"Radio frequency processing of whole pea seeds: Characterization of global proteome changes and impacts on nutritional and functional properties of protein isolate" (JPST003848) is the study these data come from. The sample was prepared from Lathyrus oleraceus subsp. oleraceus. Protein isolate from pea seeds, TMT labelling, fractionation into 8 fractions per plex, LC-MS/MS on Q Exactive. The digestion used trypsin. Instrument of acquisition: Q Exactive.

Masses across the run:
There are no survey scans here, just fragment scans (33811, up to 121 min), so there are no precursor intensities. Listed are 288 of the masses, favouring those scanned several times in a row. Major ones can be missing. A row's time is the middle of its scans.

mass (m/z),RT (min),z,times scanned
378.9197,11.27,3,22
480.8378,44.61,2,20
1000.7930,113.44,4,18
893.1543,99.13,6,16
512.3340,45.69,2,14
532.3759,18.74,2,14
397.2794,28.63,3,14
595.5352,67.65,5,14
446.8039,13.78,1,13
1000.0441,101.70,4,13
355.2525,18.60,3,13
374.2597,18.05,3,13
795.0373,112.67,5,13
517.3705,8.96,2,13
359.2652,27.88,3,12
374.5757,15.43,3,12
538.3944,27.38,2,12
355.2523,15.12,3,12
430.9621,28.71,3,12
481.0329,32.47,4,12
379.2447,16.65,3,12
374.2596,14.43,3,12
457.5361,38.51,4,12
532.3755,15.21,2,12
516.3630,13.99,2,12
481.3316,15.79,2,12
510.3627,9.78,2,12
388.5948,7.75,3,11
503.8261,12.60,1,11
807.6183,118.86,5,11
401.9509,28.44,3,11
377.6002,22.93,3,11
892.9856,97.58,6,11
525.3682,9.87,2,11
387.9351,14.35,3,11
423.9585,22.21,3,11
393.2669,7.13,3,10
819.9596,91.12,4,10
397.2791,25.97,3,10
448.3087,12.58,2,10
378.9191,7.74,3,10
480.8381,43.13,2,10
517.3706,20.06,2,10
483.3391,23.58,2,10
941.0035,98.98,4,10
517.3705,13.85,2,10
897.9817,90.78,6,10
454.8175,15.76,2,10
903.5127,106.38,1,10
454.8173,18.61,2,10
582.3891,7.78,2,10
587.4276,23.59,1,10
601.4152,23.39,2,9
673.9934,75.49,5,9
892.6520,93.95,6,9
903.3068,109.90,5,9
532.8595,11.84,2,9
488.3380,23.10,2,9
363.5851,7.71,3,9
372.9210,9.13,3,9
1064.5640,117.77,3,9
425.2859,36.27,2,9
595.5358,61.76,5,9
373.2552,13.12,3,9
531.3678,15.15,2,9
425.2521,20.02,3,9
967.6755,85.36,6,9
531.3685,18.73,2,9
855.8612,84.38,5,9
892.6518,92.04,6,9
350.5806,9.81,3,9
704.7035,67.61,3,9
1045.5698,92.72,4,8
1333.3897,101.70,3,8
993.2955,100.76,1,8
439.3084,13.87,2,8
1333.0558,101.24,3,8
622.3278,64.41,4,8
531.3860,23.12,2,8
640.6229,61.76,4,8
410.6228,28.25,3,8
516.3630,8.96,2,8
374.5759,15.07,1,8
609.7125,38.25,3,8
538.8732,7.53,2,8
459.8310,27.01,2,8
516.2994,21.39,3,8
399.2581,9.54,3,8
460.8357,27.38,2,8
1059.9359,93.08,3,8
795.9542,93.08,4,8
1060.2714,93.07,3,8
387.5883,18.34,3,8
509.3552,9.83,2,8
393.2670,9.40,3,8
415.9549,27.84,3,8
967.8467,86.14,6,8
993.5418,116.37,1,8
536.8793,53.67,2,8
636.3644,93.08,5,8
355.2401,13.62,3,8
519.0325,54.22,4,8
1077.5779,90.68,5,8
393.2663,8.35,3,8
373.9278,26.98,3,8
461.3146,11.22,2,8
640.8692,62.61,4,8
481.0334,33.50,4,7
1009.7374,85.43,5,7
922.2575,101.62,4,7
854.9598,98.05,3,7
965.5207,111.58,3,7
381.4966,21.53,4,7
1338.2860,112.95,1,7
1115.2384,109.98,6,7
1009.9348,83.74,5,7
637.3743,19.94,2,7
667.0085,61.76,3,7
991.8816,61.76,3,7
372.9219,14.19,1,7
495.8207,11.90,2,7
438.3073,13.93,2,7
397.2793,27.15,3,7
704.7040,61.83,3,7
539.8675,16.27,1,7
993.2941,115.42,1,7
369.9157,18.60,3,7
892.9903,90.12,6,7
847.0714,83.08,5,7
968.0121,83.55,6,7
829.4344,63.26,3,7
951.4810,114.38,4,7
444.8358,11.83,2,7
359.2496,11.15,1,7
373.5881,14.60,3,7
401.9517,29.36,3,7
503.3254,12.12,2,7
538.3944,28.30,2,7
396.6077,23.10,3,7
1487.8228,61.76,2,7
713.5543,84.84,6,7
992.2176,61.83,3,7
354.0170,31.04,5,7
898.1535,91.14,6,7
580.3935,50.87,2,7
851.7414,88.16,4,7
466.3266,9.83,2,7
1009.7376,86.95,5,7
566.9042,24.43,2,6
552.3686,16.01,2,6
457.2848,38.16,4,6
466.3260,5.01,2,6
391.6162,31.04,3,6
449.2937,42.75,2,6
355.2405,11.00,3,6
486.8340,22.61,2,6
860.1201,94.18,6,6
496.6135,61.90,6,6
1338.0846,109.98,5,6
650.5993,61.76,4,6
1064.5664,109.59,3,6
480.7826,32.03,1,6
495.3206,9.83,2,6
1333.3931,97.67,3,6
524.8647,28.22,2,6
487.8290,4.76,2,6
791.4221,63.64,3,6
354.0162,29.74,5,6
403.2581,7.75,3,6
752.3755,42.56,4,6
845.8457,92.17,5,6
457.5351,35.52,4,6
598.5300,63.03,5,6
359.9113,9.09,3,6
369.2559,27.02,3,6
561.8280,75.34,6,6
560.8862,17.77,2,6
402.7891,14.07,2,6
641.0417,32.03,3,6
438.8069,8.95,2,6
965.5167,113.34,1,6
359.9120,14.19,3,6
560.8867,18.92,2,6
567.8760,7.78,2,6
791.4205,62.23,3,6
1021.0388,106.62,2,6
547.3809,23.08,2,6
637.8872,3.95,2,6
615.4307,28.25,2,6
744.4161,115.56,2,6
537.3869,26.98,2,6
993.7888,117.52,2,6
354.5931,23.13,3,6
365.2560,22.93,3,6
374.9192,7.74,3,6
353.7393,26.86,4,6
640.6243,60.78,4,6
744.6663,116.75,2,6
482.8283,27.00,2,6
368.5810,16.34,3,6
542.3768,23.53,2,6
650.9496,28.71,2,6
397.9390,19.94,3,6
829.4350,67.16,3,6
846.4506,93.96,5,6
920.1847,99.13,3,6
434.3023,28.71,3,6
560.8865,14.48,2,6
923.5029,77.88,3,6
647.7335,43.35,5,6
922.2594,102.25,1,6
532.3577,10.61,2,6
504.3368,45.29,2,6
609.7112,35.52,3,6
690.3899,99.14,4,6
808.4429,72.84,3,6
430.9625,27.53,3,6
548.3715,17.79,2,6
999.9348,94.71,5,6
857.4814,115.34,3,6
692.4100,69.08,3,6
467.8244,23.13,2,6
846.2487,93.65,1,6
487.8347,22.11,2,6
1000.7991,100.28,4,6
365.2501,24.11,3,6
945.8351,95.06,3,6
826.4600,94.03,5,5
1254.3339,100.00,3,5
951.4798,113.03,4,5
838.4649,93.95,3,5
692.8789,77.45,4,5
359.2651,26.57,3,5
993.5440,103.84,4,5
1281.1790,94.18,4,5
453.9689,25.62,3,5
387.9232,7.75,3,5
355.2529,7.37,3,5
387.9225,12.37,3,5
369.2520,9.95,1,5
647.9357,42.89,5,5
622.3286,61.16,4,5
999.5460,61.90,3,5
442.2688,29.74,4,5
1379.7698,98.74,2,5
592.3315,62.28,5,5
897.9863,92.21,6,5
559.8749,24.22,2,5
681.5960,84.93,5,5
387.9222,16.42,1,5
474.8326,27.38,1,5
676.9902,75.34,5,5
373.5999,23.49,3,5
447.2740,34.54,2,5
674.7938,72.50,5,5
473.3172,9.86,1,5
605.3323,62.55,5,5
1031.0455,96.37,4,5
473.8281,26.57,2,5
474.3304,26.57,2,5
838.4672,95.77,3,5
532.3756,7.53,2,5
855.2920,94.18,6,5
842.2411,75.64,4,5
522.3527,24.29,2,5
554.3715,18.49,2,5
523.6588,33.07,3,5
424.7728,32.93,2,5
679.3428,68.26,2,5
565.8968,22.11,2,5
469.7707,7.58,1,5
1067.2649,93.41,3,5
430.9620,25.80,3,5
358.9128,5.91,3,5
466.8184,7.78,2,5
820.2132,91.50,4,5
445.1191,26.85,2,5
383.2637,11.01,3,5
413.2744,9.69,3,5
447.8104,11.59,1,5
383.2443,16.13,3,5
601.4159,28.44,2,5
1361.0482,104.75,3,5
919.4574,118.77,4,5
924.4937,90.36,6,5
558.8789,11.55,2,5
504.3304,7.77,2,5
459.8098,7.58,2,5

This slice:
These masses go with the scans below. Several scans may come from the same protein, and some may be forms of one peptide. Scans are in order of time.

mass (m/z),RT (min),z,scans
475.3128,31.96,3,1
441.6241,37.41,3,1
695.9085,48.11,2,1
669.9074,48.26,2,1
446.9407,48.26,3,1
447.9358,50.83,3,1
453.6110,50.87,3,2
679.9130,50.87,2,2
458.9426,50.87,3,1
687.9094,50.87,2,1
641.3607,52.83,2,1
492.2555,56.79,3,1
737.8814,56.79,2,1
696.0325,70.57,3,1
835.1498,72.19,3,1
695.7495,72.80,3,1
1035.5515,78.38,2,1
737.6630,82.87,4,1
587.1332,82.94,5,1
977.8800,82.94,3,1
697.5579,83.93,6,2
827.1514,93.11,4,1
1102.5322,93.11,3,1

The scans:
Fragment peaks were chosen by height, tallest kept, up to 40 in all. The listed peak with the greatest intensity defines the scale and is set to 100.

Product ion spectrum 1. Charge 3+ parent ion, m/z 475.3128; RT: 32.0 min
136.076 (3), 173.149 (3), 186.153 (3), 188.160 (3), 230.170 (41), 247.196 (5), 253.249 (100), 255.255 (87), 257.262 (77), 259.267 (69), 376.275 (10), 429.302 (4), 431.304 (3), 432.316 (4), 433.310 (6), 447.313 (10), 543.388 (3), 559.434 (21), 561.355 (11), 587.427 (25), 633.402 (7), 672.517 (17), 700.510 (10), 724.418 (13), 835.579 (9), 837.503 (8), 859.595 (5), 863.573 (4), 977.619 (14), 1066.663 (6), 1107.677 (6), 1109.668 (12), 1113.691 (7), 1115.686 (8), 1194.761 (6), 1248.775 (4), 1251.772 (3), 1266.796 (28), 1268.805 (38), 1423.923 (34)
Proposed peptide: (+229.16)-K(+229.16)IYGAGK(+229.16)
Confidence in the match: 50%
Could also be: (+229.16)-K(+229.16)IYGGAK(+229.16) (prob. 15%); another sequence or form (prob. 35%)
The peaks leave doubt about the order of one residue pair.
Protein: Sacsin/Nov domain-containing protein (KIW84_046165, A0A9D5AV54), if the peptide is right
Identified fragments, assuming the first: Y immonium 136.076, whole tag 230.170, y1+ 376.275, a1+ 559.434, y4+ 561.355, b1+ 587.427, a2+ 672.517, b2+ 700.510, y5+ 724.418, a3+ 835.579, y6+ 837.503, b3+ 863.573, prec+ 1423.923

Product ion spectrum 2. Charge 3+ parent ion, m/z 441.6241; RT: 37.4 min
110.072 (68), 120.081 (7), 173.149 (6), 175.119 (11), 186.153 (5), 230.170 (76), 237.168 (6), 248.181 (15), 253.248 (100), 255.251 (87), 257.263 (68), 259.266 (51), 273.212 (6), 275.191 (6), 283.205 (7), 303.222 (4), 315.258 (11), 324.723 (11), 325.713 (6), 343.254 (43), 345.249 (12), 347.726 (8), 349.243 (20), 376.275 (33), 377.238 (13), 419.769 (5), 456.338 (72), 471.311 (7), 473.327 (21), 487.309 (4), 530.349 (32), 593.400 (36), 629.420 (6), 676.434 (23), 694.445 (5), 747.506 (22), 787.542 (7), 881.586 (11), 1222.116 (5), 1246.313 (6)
Proposed peptide: (+229.16)-IIHTVGPK(+229.16)
Confidence in the match: 99%
Protein: Macro domain-containing protein (KIW84_073473, A0A9D4VPL0)
Identified fragments: H immonium 110.072, whole tag 230.170, y2++ 237.168, a1+ 315.258, b1+ 343.254, b4++ 347.726, y1+ 376.275, b2+ 456.338, y2+ 473.327, y3+ 530.349, b3+ 593.400, y4+ 629.420, b4-H2O+ 676.434, b4+ 694.445

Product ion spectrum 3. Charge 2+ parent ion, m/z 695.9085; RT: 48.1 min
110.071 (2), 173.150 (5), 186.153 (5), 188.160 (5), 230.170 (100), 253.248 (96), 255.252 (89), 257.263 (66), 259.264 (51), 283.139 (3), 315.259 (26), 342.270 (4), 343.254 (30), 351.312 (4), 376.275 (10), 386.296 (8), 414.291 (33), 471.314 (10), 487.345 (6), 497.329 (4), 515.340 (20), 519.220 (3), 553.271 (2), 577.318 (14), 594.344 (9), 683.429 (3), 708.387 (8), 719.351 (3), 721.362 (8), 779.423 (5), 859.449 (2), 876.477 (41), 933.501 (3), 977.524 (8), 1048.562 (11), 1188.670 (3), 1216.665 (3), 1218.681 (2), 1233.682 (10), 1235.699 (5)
Proposed peptide: (+229.16)-IATPANW(+31.99)K(+229.16)
Confidence in the match: 90%
Protein: thioredoxin-dependent peroxiredoxin (KIW84_072235, A0A9D4ZWX1)
Identified fragments: whole tag 230.170, internal-PAN 283.139, a1+ 315.259, b1+ 343.254, y1+ 376.275, a2+ 386.296, b2+ 414.291, a3+ 487.345, b3-H2O+ 497.329, b3+ 515.340, y2-NH3+ 577.318, y2+ 594.344, b5+ 683.429, y3+ 708.387, y4+ 779.423, y5-NH3+ 859.449, y5+ 876.477, y6+ 977.524, y7+ 1048.562

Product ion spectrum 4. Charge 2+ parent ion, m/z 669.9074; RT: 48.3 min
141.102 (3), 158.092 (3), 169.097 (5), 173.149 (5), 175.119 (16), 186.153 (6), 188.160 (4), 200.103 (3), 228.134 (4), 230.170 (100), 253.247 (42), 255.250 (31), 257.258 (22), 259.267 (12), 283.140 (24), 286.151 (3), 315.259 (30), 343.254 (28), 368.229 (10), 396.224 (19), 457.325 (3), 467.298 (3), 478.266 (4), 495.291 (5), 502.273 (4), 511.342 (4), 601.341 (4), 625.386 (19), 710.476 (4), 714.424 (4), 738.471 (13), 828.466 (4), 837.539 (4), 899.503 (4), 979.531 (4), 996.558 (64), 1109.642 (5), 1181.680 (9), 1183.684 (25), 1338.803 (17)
Proposed peptide: (+229.16)-LPANLVQAQR
Confidence in the match: 99%
Protein: 6-phosphogluconate dehydrogenase, decarboxylating (KIW84_035858, A0A9D4Y793)
Identified fragments: y1-NH3+ 158.092, y1+ 175.119, whole tag 230.170, internal-PAN 283.140, y2-NH3+ 286.151, a1+ 315.259, b1+ 343.254, internal-PANL 396.224, internal-PANLV 495.291, y4+ 502.273, b3+ 511.342, y5+ 601.341, b4+ 625.386, a5+ 710.476, y6+ 714.424, b5+ 738.471, y7+ 828.466, b6+ 837.539, y8+ 899.503, y9-NH3+ 979.531, y9+ 996.558, prec+ 1338.803

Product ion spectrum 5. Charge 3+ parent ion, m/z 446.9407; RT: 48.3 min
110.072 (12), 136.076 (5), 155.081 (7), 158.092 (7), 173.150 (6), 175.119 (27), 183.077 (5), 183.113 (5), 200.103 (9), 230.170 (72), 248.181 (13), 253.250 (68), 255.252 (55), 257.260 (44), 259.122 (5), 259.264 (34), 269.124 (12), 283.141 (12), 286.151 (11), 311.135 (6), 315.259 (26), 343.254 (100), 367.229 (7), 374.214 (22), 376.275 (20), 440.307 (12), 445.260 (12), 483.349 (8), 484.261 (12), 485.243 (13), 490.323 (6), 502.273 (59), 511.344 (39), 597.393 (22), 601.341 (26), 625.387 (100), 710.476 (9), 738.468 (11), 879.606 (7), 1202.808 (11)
Same neutral mass as scan 4, in a different charge state and at about the same time. Recurring here: scan 4's b1+, b3+, b4+, b5+, y1+, y4+ and y5+.
Proposed peptide: (+229.16)-LPANLVQAQR
Confidence in the match: 99%
Protein: 6-phosphogluconate dehydrogenase, decarboxylating (KIW84_035858, A0A9D4Y793)
Identified fragments: y1-NH3+ 158.092, y1+ 175.119, internal-QA 200.103, whole tag 230.170, internal-PAN 283.141, y2-NH3+ 286.151, a1+ 315.259, b1+ 343.254, y3+ 374.214, b2+ 440.307, a3+ 483.349, y4-H2O+ 484.261, y4-NH3+ 485.243, y4+ 502.273, b3+ 511.344, a4+ 597.393, y5+ 601.341, b4+ 625.387, a5+ 710.476, b5+ 738.468

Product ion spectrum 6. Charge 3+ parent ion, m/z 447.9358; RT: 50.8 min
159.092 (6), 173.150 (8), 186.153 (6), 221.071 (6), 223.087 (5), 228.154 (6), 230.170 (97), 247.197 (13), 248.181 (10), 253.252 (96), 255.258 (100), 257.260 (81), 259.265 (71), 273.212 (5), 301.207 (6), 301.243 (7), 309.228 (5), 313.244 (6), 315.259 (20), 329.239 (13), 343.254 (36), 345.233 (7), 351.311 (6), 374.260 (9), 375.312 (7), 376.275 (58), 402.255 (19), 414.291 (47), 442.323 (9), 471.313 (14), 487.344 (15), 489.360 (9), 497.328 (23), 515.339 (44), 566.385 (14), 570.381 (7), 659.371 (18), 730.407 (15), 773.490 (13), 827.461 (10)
Compared with scan 3, the neutral mass is about 49.02 Da lighter. Shared peaks include that scan's b1+, b2+, b3+ and y1+. Shifted by that mass: that scan's y3+ to 659.371, y4+ to 730.407, y5+ to 827.461.
Proposed peptide: (+229.16)-IATPAN(-17.03)WK(+229.16)
Confidence in the match: 70%
Could also be: another sequence or form (prob. 30%)
Protein: thioredoxin-dependent peroxiredoxin (KIW84_072235, A0A9D4ZWX1), if the peptide is right
Identified fragments: W immonium 159.092, whole tag 230.170, a1+ 315.259, b1+ 343.254, y1+ 376.275, b2+ 414.291, a3+ 487.344, b3-H2O+ 497.328, b3+ 515.339, y3+ 659.371, y4+ 730.407, y5+ 827.461

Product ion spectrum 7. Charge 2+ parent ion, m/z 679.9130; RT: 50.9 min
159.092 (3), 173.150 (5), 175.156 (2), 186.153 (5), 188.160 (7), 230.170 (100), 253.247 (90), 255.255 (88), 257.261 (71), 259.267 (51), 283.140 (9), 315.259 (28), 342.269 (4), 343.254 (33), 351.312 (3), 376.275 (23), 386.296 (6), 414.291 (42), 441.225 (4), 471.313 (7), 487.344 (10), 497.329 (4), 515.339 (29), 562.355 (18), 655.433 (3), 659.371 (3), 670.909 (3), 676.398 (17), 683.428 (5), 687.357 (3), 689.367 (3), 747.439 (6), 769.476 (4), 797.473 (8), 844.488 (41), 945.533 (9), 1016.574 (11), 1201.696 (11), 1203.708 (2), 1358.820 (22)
Against scan 3, this peptide measures about 31.99 Da lighter. Shared peaks include that scan's b1+, b2+, b3+, b5+ and y1+. Shifted by that mass: scan 3's y2+ to 562.355, y3+ to 676.398, y4+ to 747.439, y5+ to 844.488, y6+ to 945.533.
Proposed peptide: (+229.16)-IATPANWK(+229.16)
Confidence in the match: 99%
Protein: thioredoxin-dependent peroxiredoxin (KIW84_072235, A0A9D4ZWX1)
Identified fragments: W immonium 159.092, whole tag 230.170, internal-PAN 283.140, a1+ 315.259, b1+ 343.254, y1+ 376.275, a2+ 386.296, b2+ 414.291, a3+ 487.344, b3-H2O+ 497.329, b3+ 515.339, y2+ 562.355, a5+ 655.433, y3-NH3+ 659.371, prec-H2O++ 670.909, y3+ 676.398, b5+ 683.428, y4+ 747.439, a6+ 769.476, b6+ 797.473, y5+ 844.488, y6+ 945.533, y7+ 1016.574, prec+ 1358.820

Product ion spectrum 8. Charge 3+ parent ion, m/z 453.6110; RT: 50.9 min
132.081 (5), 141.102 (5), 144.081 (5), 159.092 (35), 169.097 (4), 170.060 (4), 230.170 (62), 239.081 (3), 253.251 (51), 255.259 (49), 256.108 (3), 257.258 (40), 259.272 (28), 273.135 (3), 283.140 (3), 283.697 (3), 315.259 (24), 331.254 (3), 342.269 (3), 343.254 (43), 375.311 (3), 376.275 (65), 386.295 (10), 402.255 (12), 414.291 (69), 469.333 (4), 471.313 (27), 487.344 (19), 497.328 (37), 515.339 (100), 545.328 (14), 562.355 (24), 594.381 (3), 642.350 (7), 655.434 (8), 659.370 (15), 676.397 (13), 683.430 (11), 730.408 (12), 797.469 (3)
Same neutral mass as scan 7, at another charge and at about the same time. Shared peaks include scan 7's b1+, b2+, b3+, b5+, b6+, y1+, y2+ and y3+.
Proposed peptide: (+229.16)-IATPANWK(+229.16)
Confidence in the match: 99%
Protein: thioredoxin-dependent peroxiredoxin (KIW84_072235, A0A9D4ZWX1)
Identified fragments: internal-PA-CO 141.102, W immonium 159.092, internal-PA 169.097, whole tag 230.170, internal-PAN 283.140, a1+ 315.259, b1+ 343.254, y1+ 376.275, a2+ 386.295, b2+ 414.291, a3+ 487.344, b3-H2O+ 497.328, b3+ 515.339, y2-NH3+ 545.328, y2+ 562.355, b4-H2O+ 594.381, a5+ 655.434, y3-NH3+ 659.370, y3+ 676.397, b5+ 683.430, y4-NH3+ 730.408, b6+ 797.469

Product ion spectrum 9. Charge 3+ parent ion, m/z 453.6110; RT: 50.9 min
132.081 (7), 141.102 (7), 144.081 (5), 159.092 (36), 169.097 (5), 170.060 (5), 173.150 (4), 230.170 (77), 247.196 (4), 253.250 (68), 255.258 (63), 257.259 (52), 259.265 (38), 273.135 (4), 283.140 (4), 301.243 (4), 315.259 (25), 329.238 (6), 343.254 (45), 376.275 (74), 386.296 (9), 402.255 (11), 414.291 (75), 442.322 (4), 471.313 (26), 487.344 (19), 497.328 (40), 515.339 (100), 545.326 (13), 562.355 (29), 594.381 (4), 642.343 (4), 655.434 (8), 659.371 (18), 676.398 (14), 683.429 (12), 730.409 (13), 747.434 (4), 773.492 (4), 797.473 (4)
Same precursor as scan 8 and at about the same time. Shared peaks include that scan's b1+, b2+, b3+, b5+, b6+, y1+, y2+ and y3+.
Proposed peptide: (+229.16)-IATPANWK(+229.16)
Confidence in the match: 99%
Protein: thioredoxin-dependent peroxiredoxin (KIW84_072235, A0A9D4ZWX1)
Identified fragments: internal-PA-CO 141.102, W immonium 159.092, internal-PA 169.097, whole tag 230.170, internal-PAN 283.140, a1+ 315.259, b1+ 343.254, y1+ 376.275, a2+ 386.296, b2+ 414.291, a3+ 487.344, b3-H2O+ 497.328, b3+ 515.339, y2-NH3+ 545.326, y2+ 562.355, b4-H2O+ 594.381, a5+ 655.434, y3-NH3+ 659.371, y3+ 676.398, b5+ 683.429, y4-NH3+ 730.409, y4+ 747.434, b6+ 797.473

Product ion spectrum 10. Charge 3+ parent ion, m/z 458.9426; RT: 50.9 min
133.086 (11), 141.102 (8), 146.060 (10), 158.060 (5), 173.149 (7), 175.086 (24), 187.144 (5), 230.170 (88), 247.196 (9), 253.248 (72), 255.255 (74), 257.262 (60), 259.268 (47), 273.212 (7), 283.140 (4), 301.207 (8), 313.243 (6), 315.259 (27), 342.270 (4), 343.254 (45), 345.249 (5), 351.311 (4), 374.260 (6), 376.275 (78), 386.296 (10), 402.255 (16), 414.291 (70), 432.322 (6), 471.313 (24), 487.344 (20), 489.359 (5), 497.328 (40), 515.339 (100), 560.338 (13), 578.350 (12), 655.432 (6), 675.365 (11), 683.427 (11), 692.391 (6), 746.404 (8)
Relative to scan 7, the neutral mass is about 15.99 Da heavier. The peaks in common include scan 7's b1+, b2+, b3+, b5+ and y1+. Moved by the same mass: scan 7's y2+ to 578.350, y3+ to 692.391.
Proposed peptide: (+229.16)-IATPANW(+15.99)K(+229.16)
Confidence in the match: 90%
Protein: thioredoxin-dependent peroxiredoxin (KIW84_072235, A0A9D4ZWX1)
Identified fragments: whole tag 230.170, internal-PAN 283.140, a1+ 315.259, b1+ 343.254, y1+ 376.275, a2+ 386.296, b2+ 414.291, a3+ 487.344, b3-H2O+ 497.328, b3+ 515.339, y2-H2O+ 560.338, y2+ 578.350, a5+ 655.432, y3-NH3+ 675.365, b5+ 683.427, y3+ 692.391, y4-NH3+ 746.404

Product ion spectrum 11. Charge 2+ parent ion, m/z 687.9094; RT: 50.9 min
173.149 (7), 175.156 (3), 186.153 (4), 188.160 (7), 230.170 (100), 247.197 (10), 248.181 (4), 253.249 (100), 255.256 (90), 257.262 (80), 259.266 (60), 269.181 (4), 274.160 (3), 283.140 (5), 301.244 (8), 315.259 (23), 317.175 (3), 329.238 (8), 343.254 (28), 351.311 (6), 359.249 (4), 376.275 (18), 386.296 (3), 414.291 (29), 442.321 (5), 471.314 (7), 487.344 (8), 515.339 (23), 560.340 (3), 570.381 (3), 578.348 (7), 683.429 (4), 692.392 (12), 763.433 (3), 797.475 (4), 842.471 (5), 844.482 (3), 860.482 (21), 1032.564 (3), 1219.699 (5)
The same neutral mass as scan 10, in a different charge state and at about the same time. Shared peaks include scan 10's b1+, b2+, b3+, b5+, y1+, y2+ and y3+.
Proposed peptide: (+229.16)-IATPANW(+15.99)K(+229.16)
Confidence in the match: 90%
Protein: thioredoxin-dependent peroxiredoxin (KIW84_072235, A0A9D4ZWX1)
Identified fragments: whole tag 230.170, internal-PAN 283.140, a1+ 315.259, b1+ 343.254, y1-NH3+ 359.249, y1+ 376.275, a2+ 386.296, b2+ 414.291, a3+ 487.344, b3+ 515.339, y2-H2O+ 560.340, y2+ 578.348, b5+ 683.429, y3+ 692.392, y4+ 763.433, b6+ 797.475, y5+ 860.482, y7+ 1032.564

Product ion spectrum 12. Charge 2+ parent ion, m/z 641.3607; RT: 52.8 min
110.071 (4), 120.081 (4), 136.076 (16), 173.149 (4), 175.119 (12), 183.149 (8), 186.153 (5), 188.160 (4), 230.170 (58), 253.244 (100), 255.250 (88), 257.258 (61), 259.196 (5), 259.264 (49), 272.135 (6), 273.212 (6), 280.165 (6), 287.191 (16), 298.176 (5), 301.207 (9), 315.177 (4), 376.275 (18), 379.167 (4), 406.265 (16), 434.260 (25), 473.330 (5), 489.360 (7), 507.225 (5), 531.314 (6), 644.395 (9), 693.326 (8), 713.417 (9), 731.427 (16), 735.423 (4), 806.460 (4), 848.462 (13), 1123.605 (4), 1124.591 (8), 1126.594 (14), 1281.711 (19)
Proposed peptide: (+229.16)-GFPISVYNR
Confidence in the match: 99%
Protein: 6-phosphogluconate dehydrogenase, decarboxylating (KIW84_035858, A0A9D4Y793)
Identified fragments: F immonium 120.081, Y immonium 136.076, y1+ 175.119, whole tag 230.170, a1+ 259.196, y2-NH3+ 272.135, internal-PIS-H2O 280.165, b1+ 287.191, internal-PIS 298.176, a2+ 406.265, b2+ 434.260, b3+ 531.314, b4+ 644.395, b5-H2O+ 713.417, b5+ 731.427, y7+ 848.462, prec+ 1281.711

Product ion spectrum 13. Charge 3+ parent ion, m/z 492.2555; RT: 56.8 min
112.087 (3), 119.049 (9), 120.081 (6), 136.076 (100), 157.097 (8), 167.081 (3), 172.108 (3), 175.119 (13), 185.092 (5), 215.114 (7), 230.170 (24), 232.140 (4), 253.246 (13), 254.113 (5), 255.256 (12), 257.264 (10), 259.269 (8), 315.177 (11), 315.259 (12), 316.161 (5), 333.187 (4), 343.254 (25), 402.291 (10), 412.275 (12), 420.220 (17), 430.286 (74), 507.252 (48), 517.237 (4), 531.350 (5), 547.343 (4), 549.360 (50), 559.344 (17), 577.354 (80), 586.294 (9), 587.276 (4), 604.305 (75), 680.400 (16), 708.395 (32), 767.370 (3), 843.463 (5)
Proposed peptide: (+229.16)-LSFMYPSSTGR
Confidence in the match: 99%
Protein: thioredoxin-dependent peroxiredoxin (KIW84_072235, A0A9D4ZWX1)
Identified fragments: R-NH3 immonium 112.087, F immonium 120.081, Y immonium 136.076, internal-PS-CO 157.097, internal-PS-H2O 167.081, y1+ 175.119, internal-PS 185.092, y2-NH3+ 215.114, whole tag 230.170, y2+ 232.140, y3-H2O+ 315.177, a1+ 315.259, y3-NH3+ 316.161, y3+ 333.187, b1+ 343.254, a2+ 402.291, b2-H2O+ 412.275, y4+ 420.220, b2+ 430.286, y5+ 507.252, a3+ 549.360, b3-H2O+ 559.344, b3+ 577.354, y6-H2O+ 586.294, y6-NH3+ 587.276, y6+ 604.305, a4+ 680.400, b4+ 708.395, y7+ 767.370

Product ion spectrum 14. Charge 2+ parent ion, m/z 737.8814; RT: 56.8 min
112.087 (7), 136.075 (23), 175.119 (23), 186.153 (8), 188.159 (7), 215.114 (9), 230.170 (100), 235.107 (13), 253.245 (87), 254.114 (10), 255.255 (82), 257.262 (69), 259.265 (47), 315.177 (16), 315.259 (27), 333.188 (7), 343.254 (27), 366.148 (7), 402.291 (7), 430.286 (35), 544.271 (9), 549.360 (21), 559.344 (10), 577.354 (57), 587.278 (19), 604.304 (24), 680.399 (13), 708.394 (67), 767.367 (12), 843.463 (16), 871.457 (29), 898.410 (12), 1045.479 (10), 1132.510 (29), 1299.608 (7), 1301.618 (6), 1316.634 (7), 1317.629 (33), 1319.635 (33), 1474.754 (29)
Same neutral mass as scan 13, at another charge and at about the same time. Recurring here: scan 13's b1+, b2+, b3+, b4+, y1+, y3+, y6+ and y7+.
Proposed peptide: (+229.16)-LSFMYPSSTGR
Confidence in the match: 99%
Protein: thioredoxin-dependent peroxiredoxin (KIW84_072235, A0A9D4ZWX1)
Identified fragments: R-NH3 immonium 112.087, Y immonium 136.075, y1+ 175.119, y2-NH3+ 215.114, whole tag 230.170, internal-SF 235.107, y3-H2O+ 315.177, a1+ 315.259, y3+ 333.188, b1+ 343.254, internal-SFM 366.148, a2+ 402.291, b2+ 430.286, a3+ 549.360, b3-H2O+ 559.344, b3+ 577.354, y6-NH3+ 587.278, y6+ 604.304, a4+ 680.399, b4+ 708.394, y7+ 767.367, a5+ 843.463, b5+ 871.457, y8+ 898.410, y9+ 1045.479, y10+ 1132.510, prec+ 1474.754

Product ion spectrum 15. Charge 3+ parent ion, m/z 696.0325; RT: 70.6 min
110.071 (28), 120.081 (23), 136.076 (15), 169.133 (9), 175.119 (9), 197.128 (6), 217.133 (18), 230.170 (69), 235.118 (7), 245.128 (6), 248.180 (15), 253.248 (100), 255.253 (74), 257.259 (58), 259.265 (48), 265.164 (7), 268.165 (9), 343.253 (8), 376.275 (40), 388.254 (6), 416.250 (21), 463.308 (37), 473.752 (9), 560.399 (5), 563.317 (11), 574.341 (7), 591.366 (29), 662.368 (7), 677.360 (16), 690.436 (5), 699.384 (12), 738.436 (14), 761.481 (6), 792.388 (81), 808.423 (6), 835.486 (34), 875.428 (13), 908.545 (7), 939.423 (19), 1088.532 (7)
Proposed peptide: (+229.16)-WFNDM(+15.99)VNVPFQSK(+229.16)
Confidence in the match: 99%
Protein: Nucleobase-ascorbate transporter 6 (KIW84_041799, A0A9D4X9K3)
Identified fragments: F immonium 120.081, whole tag 230.170, y1+ 376.275, a1+ 388.254, b1+ 416.250, y2+ 463.308, b2+ 563.317, y8++ 574.341, y3+ 591.366, b3+ 677.360, y4+ 738.436, b4+ 792.388, y5+ 835.486, b5-CH4SO+ 875.428, b5+ 939.423, b7-CH4SO+ 1088.532

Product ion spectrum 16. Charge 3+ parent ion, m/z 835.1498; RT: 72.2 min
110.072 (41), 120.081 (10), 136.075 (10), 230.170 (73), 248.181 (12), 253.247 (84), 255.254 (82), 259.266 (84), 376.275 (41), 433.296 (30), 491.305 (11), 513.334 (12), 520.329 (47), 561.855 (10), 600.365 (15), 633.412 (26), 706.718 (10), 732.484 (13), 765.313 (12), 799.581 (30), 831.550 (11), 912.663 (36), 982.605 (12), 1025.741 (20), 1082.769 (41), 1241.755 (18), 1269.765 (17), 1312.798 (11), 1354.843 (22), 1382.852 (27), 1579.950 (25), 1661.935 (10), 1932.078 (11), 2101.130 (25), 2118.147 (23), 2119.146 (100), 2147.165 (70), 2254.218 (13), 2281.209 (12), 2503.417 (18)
Proposed peptide: [+229.1629]-K[+229.1629]VLLLGLSC[+45.9877]DDLESHK[+229.1629]
Confidence in the match: 90%
Protein: thioredoxin-dependent peroxiredoxin (KIW84_072235, A0A9D4ZWX1)
Identified fragments: H immonium 110.072, whole tag 230.170, y1+ 376.275, y2+ 513.334, y3+ 600.365, b3+ 799.581, b4+ 912.663, b5+ 1025.741, b6+ 1082.769, b11+ 1661.935, prec+ 2503.417

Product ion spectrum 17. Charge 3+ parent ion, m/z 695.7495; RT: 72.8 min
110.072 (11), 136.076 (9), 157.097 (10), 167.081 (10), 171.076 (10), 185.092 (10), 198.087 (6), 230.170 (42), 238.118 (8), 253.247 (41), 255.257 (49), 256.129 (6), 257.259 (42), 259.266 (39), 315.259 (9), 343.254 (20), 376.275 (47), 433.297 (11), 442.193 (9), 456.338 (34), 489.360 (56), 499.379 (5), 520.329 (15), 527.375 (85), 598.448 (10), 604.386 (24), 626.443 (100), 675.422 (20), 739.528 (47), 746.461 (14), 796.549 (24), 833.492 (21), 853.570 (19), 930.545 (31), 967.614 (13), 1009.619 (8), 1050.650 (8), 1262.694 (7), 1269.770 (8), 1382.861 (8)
Proposed peptide: (+229.16)-LLAVLGGNTSPSAADIK(+229.16)
Confidence in the match: 99%
Protein: Uncharacterized protein (KIW84_057178, A0A9D5AMG1)
Identified fragments: internal-SP-CO 157.097, internal-SP-H2O 167.081, internal-SP 185.092, whole tag 230.170, internal-PSA-H2O 238.118, internal-PSA 256.129, a1+ 315.259, b1+ 343.254, y1+ 376.275, internal-PSAAD 442.193, b2+ 456.338, y2+ 489.360, a3+ 499.379, b3+ 527.375, a4+ 598.448, y3+ 604.386, b4+ 626.443, y4+ 675.422, b5+ 739.528, y5+ 746.461, b6+ 796.549, y6+ 833.492, b7+ 853.570, y7+ 930.545, b8+ 967.614, b9-H2O+ 1050.650

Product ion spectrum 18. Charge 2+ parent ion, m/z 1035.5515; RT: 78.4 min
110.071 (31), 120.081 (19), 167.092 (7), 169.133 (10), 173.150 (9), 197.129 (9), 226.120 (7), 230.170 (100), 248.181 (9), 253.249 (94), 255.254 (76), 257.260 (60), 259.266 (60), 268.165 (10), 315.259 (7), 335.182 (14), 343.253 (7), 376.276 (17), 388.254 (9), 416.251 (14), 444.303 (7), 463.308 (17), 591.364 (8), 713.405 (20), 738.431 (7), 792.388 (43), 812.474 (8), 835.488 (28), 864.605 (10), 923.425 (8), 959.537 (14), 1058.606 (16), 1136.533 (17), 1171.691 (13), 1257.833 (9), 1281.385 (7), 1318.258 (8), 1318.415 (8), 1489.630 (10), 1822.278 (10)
Compared with scan 15, this peptide measures about 15.99 Da lighter. Recurring here: scan 15's b1+, b4+, y1+, y2+, y3+, y4+ and y5+. Moved by the same mass: scan 15's b5+ to 923.425.
Proposed peptide: (+229.16)-WFNDMVNVPFQSK(+229.16)
Confidence in the match: 99%
Protein: Nucleobase-ascorbate transporter 6 (KIW84_041799, A0A9D4X9K3)
Identified fragments: F immonium 120.081, whole tag 230.170, y1+ 376.276, a1+ 388.254, b1+ 416.251, y2+ 463.308, y3+ 591.364, y4+ 738.431, b4+ 792.388, y5+ 835.488, b5+ 923.425, b7+ 1136.533

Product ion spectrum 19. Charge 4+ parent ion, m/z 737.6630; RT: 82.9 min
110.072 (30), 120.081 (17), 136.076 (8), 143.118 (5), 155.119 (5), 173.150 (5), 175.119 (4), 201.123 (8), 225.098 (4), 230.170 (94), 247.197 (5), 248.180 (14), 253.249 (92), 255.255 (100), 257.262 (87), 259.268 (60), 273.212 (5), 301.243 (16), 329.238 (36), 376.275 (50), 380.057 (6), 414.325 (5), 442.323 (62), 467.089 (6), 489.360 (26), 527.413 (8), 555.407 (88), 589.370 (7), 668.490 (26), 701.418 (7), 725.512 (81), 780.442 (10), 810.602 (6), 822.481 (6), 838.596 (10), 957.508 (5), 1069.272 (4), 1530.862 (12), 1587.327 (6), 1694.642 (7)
Proposed peptide: [+229.1629]-VLLLGLSC[+45.9877]DDLESHK[+229.1629]EW[+15.9949]IK[+229.1629]
Confidence in the match: 35%
Could also be: another sequence or form (prob. 65%)
Protein: thioredoxin-dependent peroxiredoxin (KIW84_072235, A0A9D4ZWX1), if the peptide is right
Identified fragments: H immonium 110.072, internal-LS 201.123, internal-SH 225.098, whole tag 230.170, a1+ 301.243, b1+ 329.238, y1+ 376.275, internal-C[+45.9877]DD 380.057, a2+ 414.325, b2+ 442.323, internal-SC[+45.9877]DD 467.089, y2+ 489.360, a3+ 527.413, b3+ 555.407, y5++ 589.370, b4+ 668.490, y7++ 701.418, b5+ 725.512, a6+ 810.602, y9++ 822.481, b6+ 838.596, y8+ 1530.862

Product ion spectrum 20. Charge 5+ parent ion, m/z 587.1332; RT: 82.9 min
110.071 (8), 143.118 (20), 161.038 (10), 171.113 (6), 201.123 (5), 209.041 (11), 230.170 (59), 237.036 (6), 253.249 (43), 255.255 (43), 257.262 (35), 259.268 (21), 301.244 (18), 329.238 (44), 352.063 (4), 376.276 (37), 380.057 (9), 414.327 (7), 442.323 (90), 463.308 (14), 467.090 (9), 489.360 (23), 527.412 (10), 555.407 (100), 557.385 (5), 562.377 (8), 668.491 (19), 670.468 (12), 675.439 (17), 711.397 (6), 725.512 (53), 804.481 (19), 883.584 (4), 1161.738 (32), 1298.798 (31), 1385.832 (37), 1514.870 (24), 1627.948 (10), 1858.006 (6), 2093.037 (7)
Proposed peptide: [+229.1629]-VLLLGLSC[+45.9877]DDLESHK[+229.1629]EWIK[+229.1629]
Confidence in the match: 90%
Protein: thioredoxin-dependent peroxiredoxin (KIW84_072235, A0A9D4ZWX1)
Identified fragments: H immonium 110.071, internal-LG-CO 143.118, internal-LG 171.113, internal-LS 201.123, internal-SC[+45.9877]-CO 209.041, whole tag 230.170, internal-SC[+45.9877] 237.036, a1+ 301.244, b1+ 329.238, internal-SC[+45.9877]D 352.063, y1+ 376.276, internal-C[+45.9877]DD 380.057, a2+ 414.327, b2+ 442.323, internal-SC[+45.9877]DD 467.090, y2+ 489.360, a3+ 527.412, b3+ 555.407, b4+ 668.491, y3+ 675.439, internal-ESHK[+229.1629] 711.397, b5+ 725.512, y4+ 804.481, y5+ 1161.738, y6+ 1298.798, y7+ 1385.832, y8+ 1514.870, y9+ 1627.948, y11+ 1858.006

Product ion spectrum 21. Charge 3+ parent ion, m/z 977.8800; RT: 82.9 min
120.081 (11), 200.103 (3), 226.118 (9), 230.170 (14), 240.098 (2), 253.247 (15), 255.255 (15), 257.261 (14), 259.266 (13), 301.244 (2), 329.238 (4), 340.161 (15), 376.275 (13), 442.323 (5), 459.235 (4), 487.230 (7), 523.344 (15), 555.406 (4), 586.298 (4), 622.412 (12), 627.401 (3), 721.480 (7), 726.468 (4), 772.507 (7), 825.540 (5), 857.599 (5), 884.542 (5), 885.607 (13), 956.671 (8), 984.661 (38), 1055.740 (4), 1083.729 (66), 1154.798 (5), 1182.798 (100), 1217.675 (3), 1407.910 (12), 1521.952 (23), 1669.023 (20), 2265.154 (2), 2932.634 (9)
Same neutral mass as scan 20, at another charge and at about the same time. Shared peaks include that scan's b1+, b2+, b3+ and y1+.
Proposed peptide: [+229.1629]-VLLLGLSC[+45.9877]DDLESHK[+229.1629]EWIK[+229.1629]
Confidence in the match: 60%
Could also be: another sequence or form (prob. 40%)
Protein: thioredoxin-dependent peroxiredoxin (KIW84_072235, A0A9D4ZWX1), if the peptide is right
Identified fragments: whole tag 230.170, a1+ 301.244, b1+ 329.238, y1+ 376.275, b2+ 442.323, b3+ 555.406

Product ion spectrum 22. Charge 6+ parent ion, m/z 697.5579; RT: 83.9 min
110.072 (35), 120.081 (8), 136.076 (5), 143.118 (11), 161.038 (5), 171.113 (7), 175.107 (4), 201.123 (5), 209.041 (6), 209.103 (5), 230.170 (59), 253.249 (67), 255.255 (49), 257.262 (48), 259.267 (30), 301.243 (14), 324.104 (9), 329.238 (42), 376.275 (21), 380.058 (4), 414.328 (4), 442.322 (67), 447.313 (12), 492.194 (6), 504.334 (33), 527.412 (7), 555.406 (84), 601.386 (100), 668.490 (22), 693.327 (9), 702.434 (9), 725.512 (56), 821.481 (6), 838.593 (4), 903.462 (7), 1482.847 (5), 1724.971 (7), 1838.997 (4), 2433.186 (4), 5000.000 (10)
Compared with scan 20, this peptide measures about 1248.67 Da heavier. The peaks in common include that scan's b1+, b2+, b3+, b4+, b5+ and y1+.
Proposed peptide: [+229.1629]-VLLLGLSC[+45.9877]DDLESHK[+229.1629]EWIK[+229.1629]DIEAHTPGAK[+229.1629]
Confidence in the match: 90%
Protein: thioredoxin-dependent peroxiredoxin (KIW84_072235, A0A9D4ZWX1)
Identified fragments: H immonium 110.072, internal-LG-CO 143.118, internal-LG 171.113, internal-LS 201.123, internal-AH 209.103, whole tag 230.170, a1+ 301.243, b1+ 329.238, y1+ 376.275, internal-C[+45.9877]DD 380.058, a2+ 414.328, b2+ 442.322, y2+ 447.313, y3+ 504.334, a3+ 527.412, b3+ 555.406, y4+ 601.386, b4+ 668.490, y5+ 702.434, b5+ 725.512, y6-H2O+ 821.481, b6+ 838.593, b26++ 1838.997

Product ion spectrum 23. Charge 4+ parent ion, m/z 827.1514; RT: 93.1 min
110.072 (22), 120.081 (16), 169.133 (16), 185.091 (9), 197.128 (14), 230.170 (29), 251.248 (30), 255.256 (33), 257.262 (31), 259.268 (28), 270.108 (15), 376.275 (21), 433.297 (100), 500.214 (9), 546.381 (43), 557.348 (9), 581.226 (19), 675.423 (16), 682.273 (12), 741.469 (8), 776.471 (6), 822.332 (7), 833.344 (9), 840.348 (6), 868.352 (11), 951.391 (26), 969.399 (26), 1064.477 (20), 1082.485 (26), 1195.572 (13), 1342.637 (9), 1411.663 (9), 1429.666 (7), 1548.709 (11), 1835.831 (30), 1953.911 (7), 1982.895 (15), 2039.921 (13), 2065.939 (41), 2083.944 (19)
Proposed peptide: [+229.1629]-C[+45.9877]SDTWTILFSHPGDFTPVC[+45.9877]TTELGK[+229.1629]
Confidence in the match: 90%
Protein: thioredoxin-dependent peroxiredoxin (KIW84_072235, A0A9D4ZWX1)
Identified fragments: H immonium 110.072, F immonium 120.081, internal-PV-CO 169.133, internal-PV 197.128, whole tag 230.170, internal-PGD 270.108, y1+ 376.275, y2+ 433.297, y3+ 546.381, b3+ 581.226, y4+ 675.423, b4+ 682.273, y5+ 776.471, b5+ 868.352, b6-H2O+ 951.391, b6+ 969.399, b7-H2O+ 1064.477, b7+ 1082.485, b8+ 1195.572, b9+ 1342.637, b10-H2O+ 1411.663, b10+ 1429.666, b11-H2O+ 1548.709, b14+ 1835.831, b15+ 1982.895, b16-H2O+ 2065.939, b16+ 2083.944

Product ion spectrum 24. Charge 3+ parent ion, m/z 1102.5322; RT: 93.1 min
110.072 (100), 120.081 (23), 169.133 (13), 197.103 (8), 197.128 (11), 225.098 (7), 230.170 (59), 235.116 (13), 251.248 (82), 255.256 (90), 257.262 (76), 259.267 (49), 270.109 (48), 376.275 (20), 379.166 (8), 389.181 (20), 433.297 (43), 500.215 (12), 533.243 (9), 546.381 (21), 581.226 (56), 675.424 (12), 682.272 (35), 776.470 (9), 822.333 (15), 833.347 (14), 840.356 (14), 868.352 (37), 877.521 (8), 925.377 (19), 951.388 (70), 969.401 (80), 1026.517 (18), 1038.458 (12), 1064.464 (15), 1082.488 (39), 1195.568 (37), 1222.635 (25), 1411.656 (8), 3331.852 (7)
The same neutral mass as scan 23, in a different charge state and at about the same time. Shared peaks include that scan's b6+, b7+, b8+, y1+, y2+, y3+, y4+ and y5+.
Proposed peptide: [+229.1629]-C[+45.9877]SDTWTILFSHPGDFTPVC[+45.9877]TTELGK[+229.1629]
Confidence in the match: 90%
Protein: thioredoxin-dependent peroxiredoxin (KIW84_072235, A0A9D4ZWX1)
Identified fragments: H immonium 110.072, F immonium 120.081, internal-PV-CO 169.133, internal-SH-CO 197.103, internal-PV 197.128, internal-SH 225.098, whole tag 230.170, internal-PGD 270.109, y1+ 376.275, b1+ 379.166, internal-TWT 389.181, y2+ 433.297, y3+ 546.381, b3+ 581.226, y4+ 675.424, b4+ 682.272, y5+ 776.470, a5+ 840.356, b5+ 868.352, y6+ 877.521, b6-H2O+ 951.388, b6+ 969.401, y7+ 1026.517, b7-H2O+ 1064.464, b7+ 1082.488, b8+ 1195.568, y9+ 1222.635, b10-H2O+ 1411.656

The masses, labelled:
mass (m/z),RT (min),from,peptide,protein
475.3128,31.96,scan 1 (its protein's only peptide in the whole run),(+229.16)-K(+229.16)IYGAGK(+229.16) (only a guess),"Sacsin/Nov domain-containing protein (A0A9D5AV54), if the peptide is right (rests on one peptide)"
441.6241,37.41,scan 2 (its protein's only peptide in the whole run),(+229.16)-IIHTVGPK(+229.16),Macro domain-containing protein (A0A9D4VPL0) (rests on one peptide)
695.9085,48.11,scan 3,(+229.16)-IATPANW(+31.99)K(+229.16),thioredoxin-dependent peroxiredoxin (A0A9D4ZWX1)
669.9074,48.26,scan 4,(+229.16)-LPANLVQAQR,"6-phosphogluconate dehydrogenase, decarboxylating (A0A9D4Y793)"
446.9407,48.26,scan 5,(+229.16)-LPANLVQAQR,"6-phosphogluconate dehydrogenase, decarboxylating (A0A9D4Y793)"
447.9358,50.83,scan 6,(+229.16)-IATPAN(-17.03)WK(+229.16) (uncertain),"thioredoxin-dependent peroxiredoxin (A0A9D4ZWX1), if the peptide is right"
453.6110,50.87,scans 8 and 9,(+229.16)-IATPANWK(+229.16),thioredoxin-dependent peroxiredoxin (A0A9D4ZWX1)
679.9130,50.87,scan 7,(+229.16)-IATPANWK(+229.16),thioredoxin-dependent peroxiredoxin (A0A9D4ZWX1)
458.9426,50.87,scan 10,(+229.16)-IATPANW(+15.99)K(+229.16),thioredoxin-dependent peroxiredoxin (A0A9D4ZWX1)
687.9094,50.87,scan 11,(+229.16)-IATPANW(+15.99)K(+229.16),thioredoxin-dependent peroxiredoxin (A0A9D4ZWX1)
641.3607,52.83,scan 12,(+229.16)-GFPISVYNR,"6-phosphogluconate dehydrogenase, decarboxylating (A0A9D4Y793)"
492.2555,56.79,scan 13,(+229.16)-LSFMYPSSTGR,thioredoxin-dependent peroxiredoxin (A0A9D4ZWX1)
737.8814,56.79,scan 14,(+229.16)-LSFMYPSSTGR,thioredoxin-dependent peroxiredoxin (A0A9D4ZWX1)
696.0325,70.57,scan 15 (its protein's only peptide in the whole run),(+229.16)-WFNDM(+15.99)VNVPFQSK(+229.16),Nucleobase-ascorbate transporter 6 (A0A9D4X9K3) (rests on one peptide)
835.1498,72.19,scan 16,[+229.1629]-K[+229.1629]VLLLGLSC[+45.9877]DDLESHK[+229.1629],thioredoxin-dependent peroxiredoxin (A0A9D4ZWX1)
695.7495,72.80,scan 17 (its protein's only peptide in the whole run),(+229.16)-LLAVLGGNTSPSAADIK(+229.16),Uncharacterized protein (A0A9D5AMG1) (rests on one peptide)
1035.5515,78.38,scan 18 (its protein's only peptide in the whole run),(+229.16)-WFNDMVNVPFQSK(+229.16),Nucleobase-ascorbate transporter 6 (A0A9D4X9K3) (rests on one peptide)
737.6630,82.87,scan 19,[+229.1629]-VLLLGLSC[+45.9877]DDLESHK[+229.1629]EW[+15.9949]IK[+229.1629] (only a guess),"thioredoxin-dependent peroxiredoxin (A0A9D4ZWX1), if the peptide is right"
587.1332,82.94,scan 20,[+229.1629]-VLLLGLSC[+45.9877]DDLESHK[+229.1629]EWIK[+229.1629],thioredoxin-dependent peroxiredoxin (A0A9D4ZWX1)
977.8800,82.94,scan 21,[+229.1629]-VLLLGLSC[+45.9877]DDLESHK[+229.1629]EWIK[+229.1629] (uncertain),"thioredoxin-dependent peroxiredoxin (A0A9D4ZWX1), if the peptide is right"
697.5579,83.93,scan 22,[+229.1629]-VLLLGLSC[+45.9877]DDLESHK[+229.1629]EWIK[+229.1629]DIEAHTPGAK[+229.1629],thioredoxin-dependent peroxiredoxin (A0A9D4ZWX1)
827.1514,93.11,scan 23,[+229.1629]-C[+45.9877]SDTWTILFSHPGDFTPVC[+45.9877]TTELGK[+229.1629],thioredoxin-dependent peroxiredoxin (A0A9D4ZWX1)
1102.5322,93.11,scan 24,[+229.1629]-C[+45.9877]SDTWTILFSHPGDFTPVC[+45.9877]TTELGK[+229.1629],thioredoxin-dependent peroxiredoxin (A0A9D4ZWX1)

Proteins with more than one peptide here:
- Scans 3, 7, 8, 9, 10, 11, 13, 14, 16, 20, 22, 23 and 24: 6 peptides of thioredoxin-dependent peroxiredoxin (KIW84_072235, A0A9D4ZWX1). These scans cover residues 38-62, 74-103, 150-160 and 180-187 of its 228 residues. Scans 6, 19 and 21 may belong here too.
- Scans 4, 5 and 12: 2 peptides of 6-phosphogluconate dehydrogenase, decarboxylating (KIW84_035858, A0A9D4Y793). These scans cover residues 28-36 and 447-456 of its 486 residues.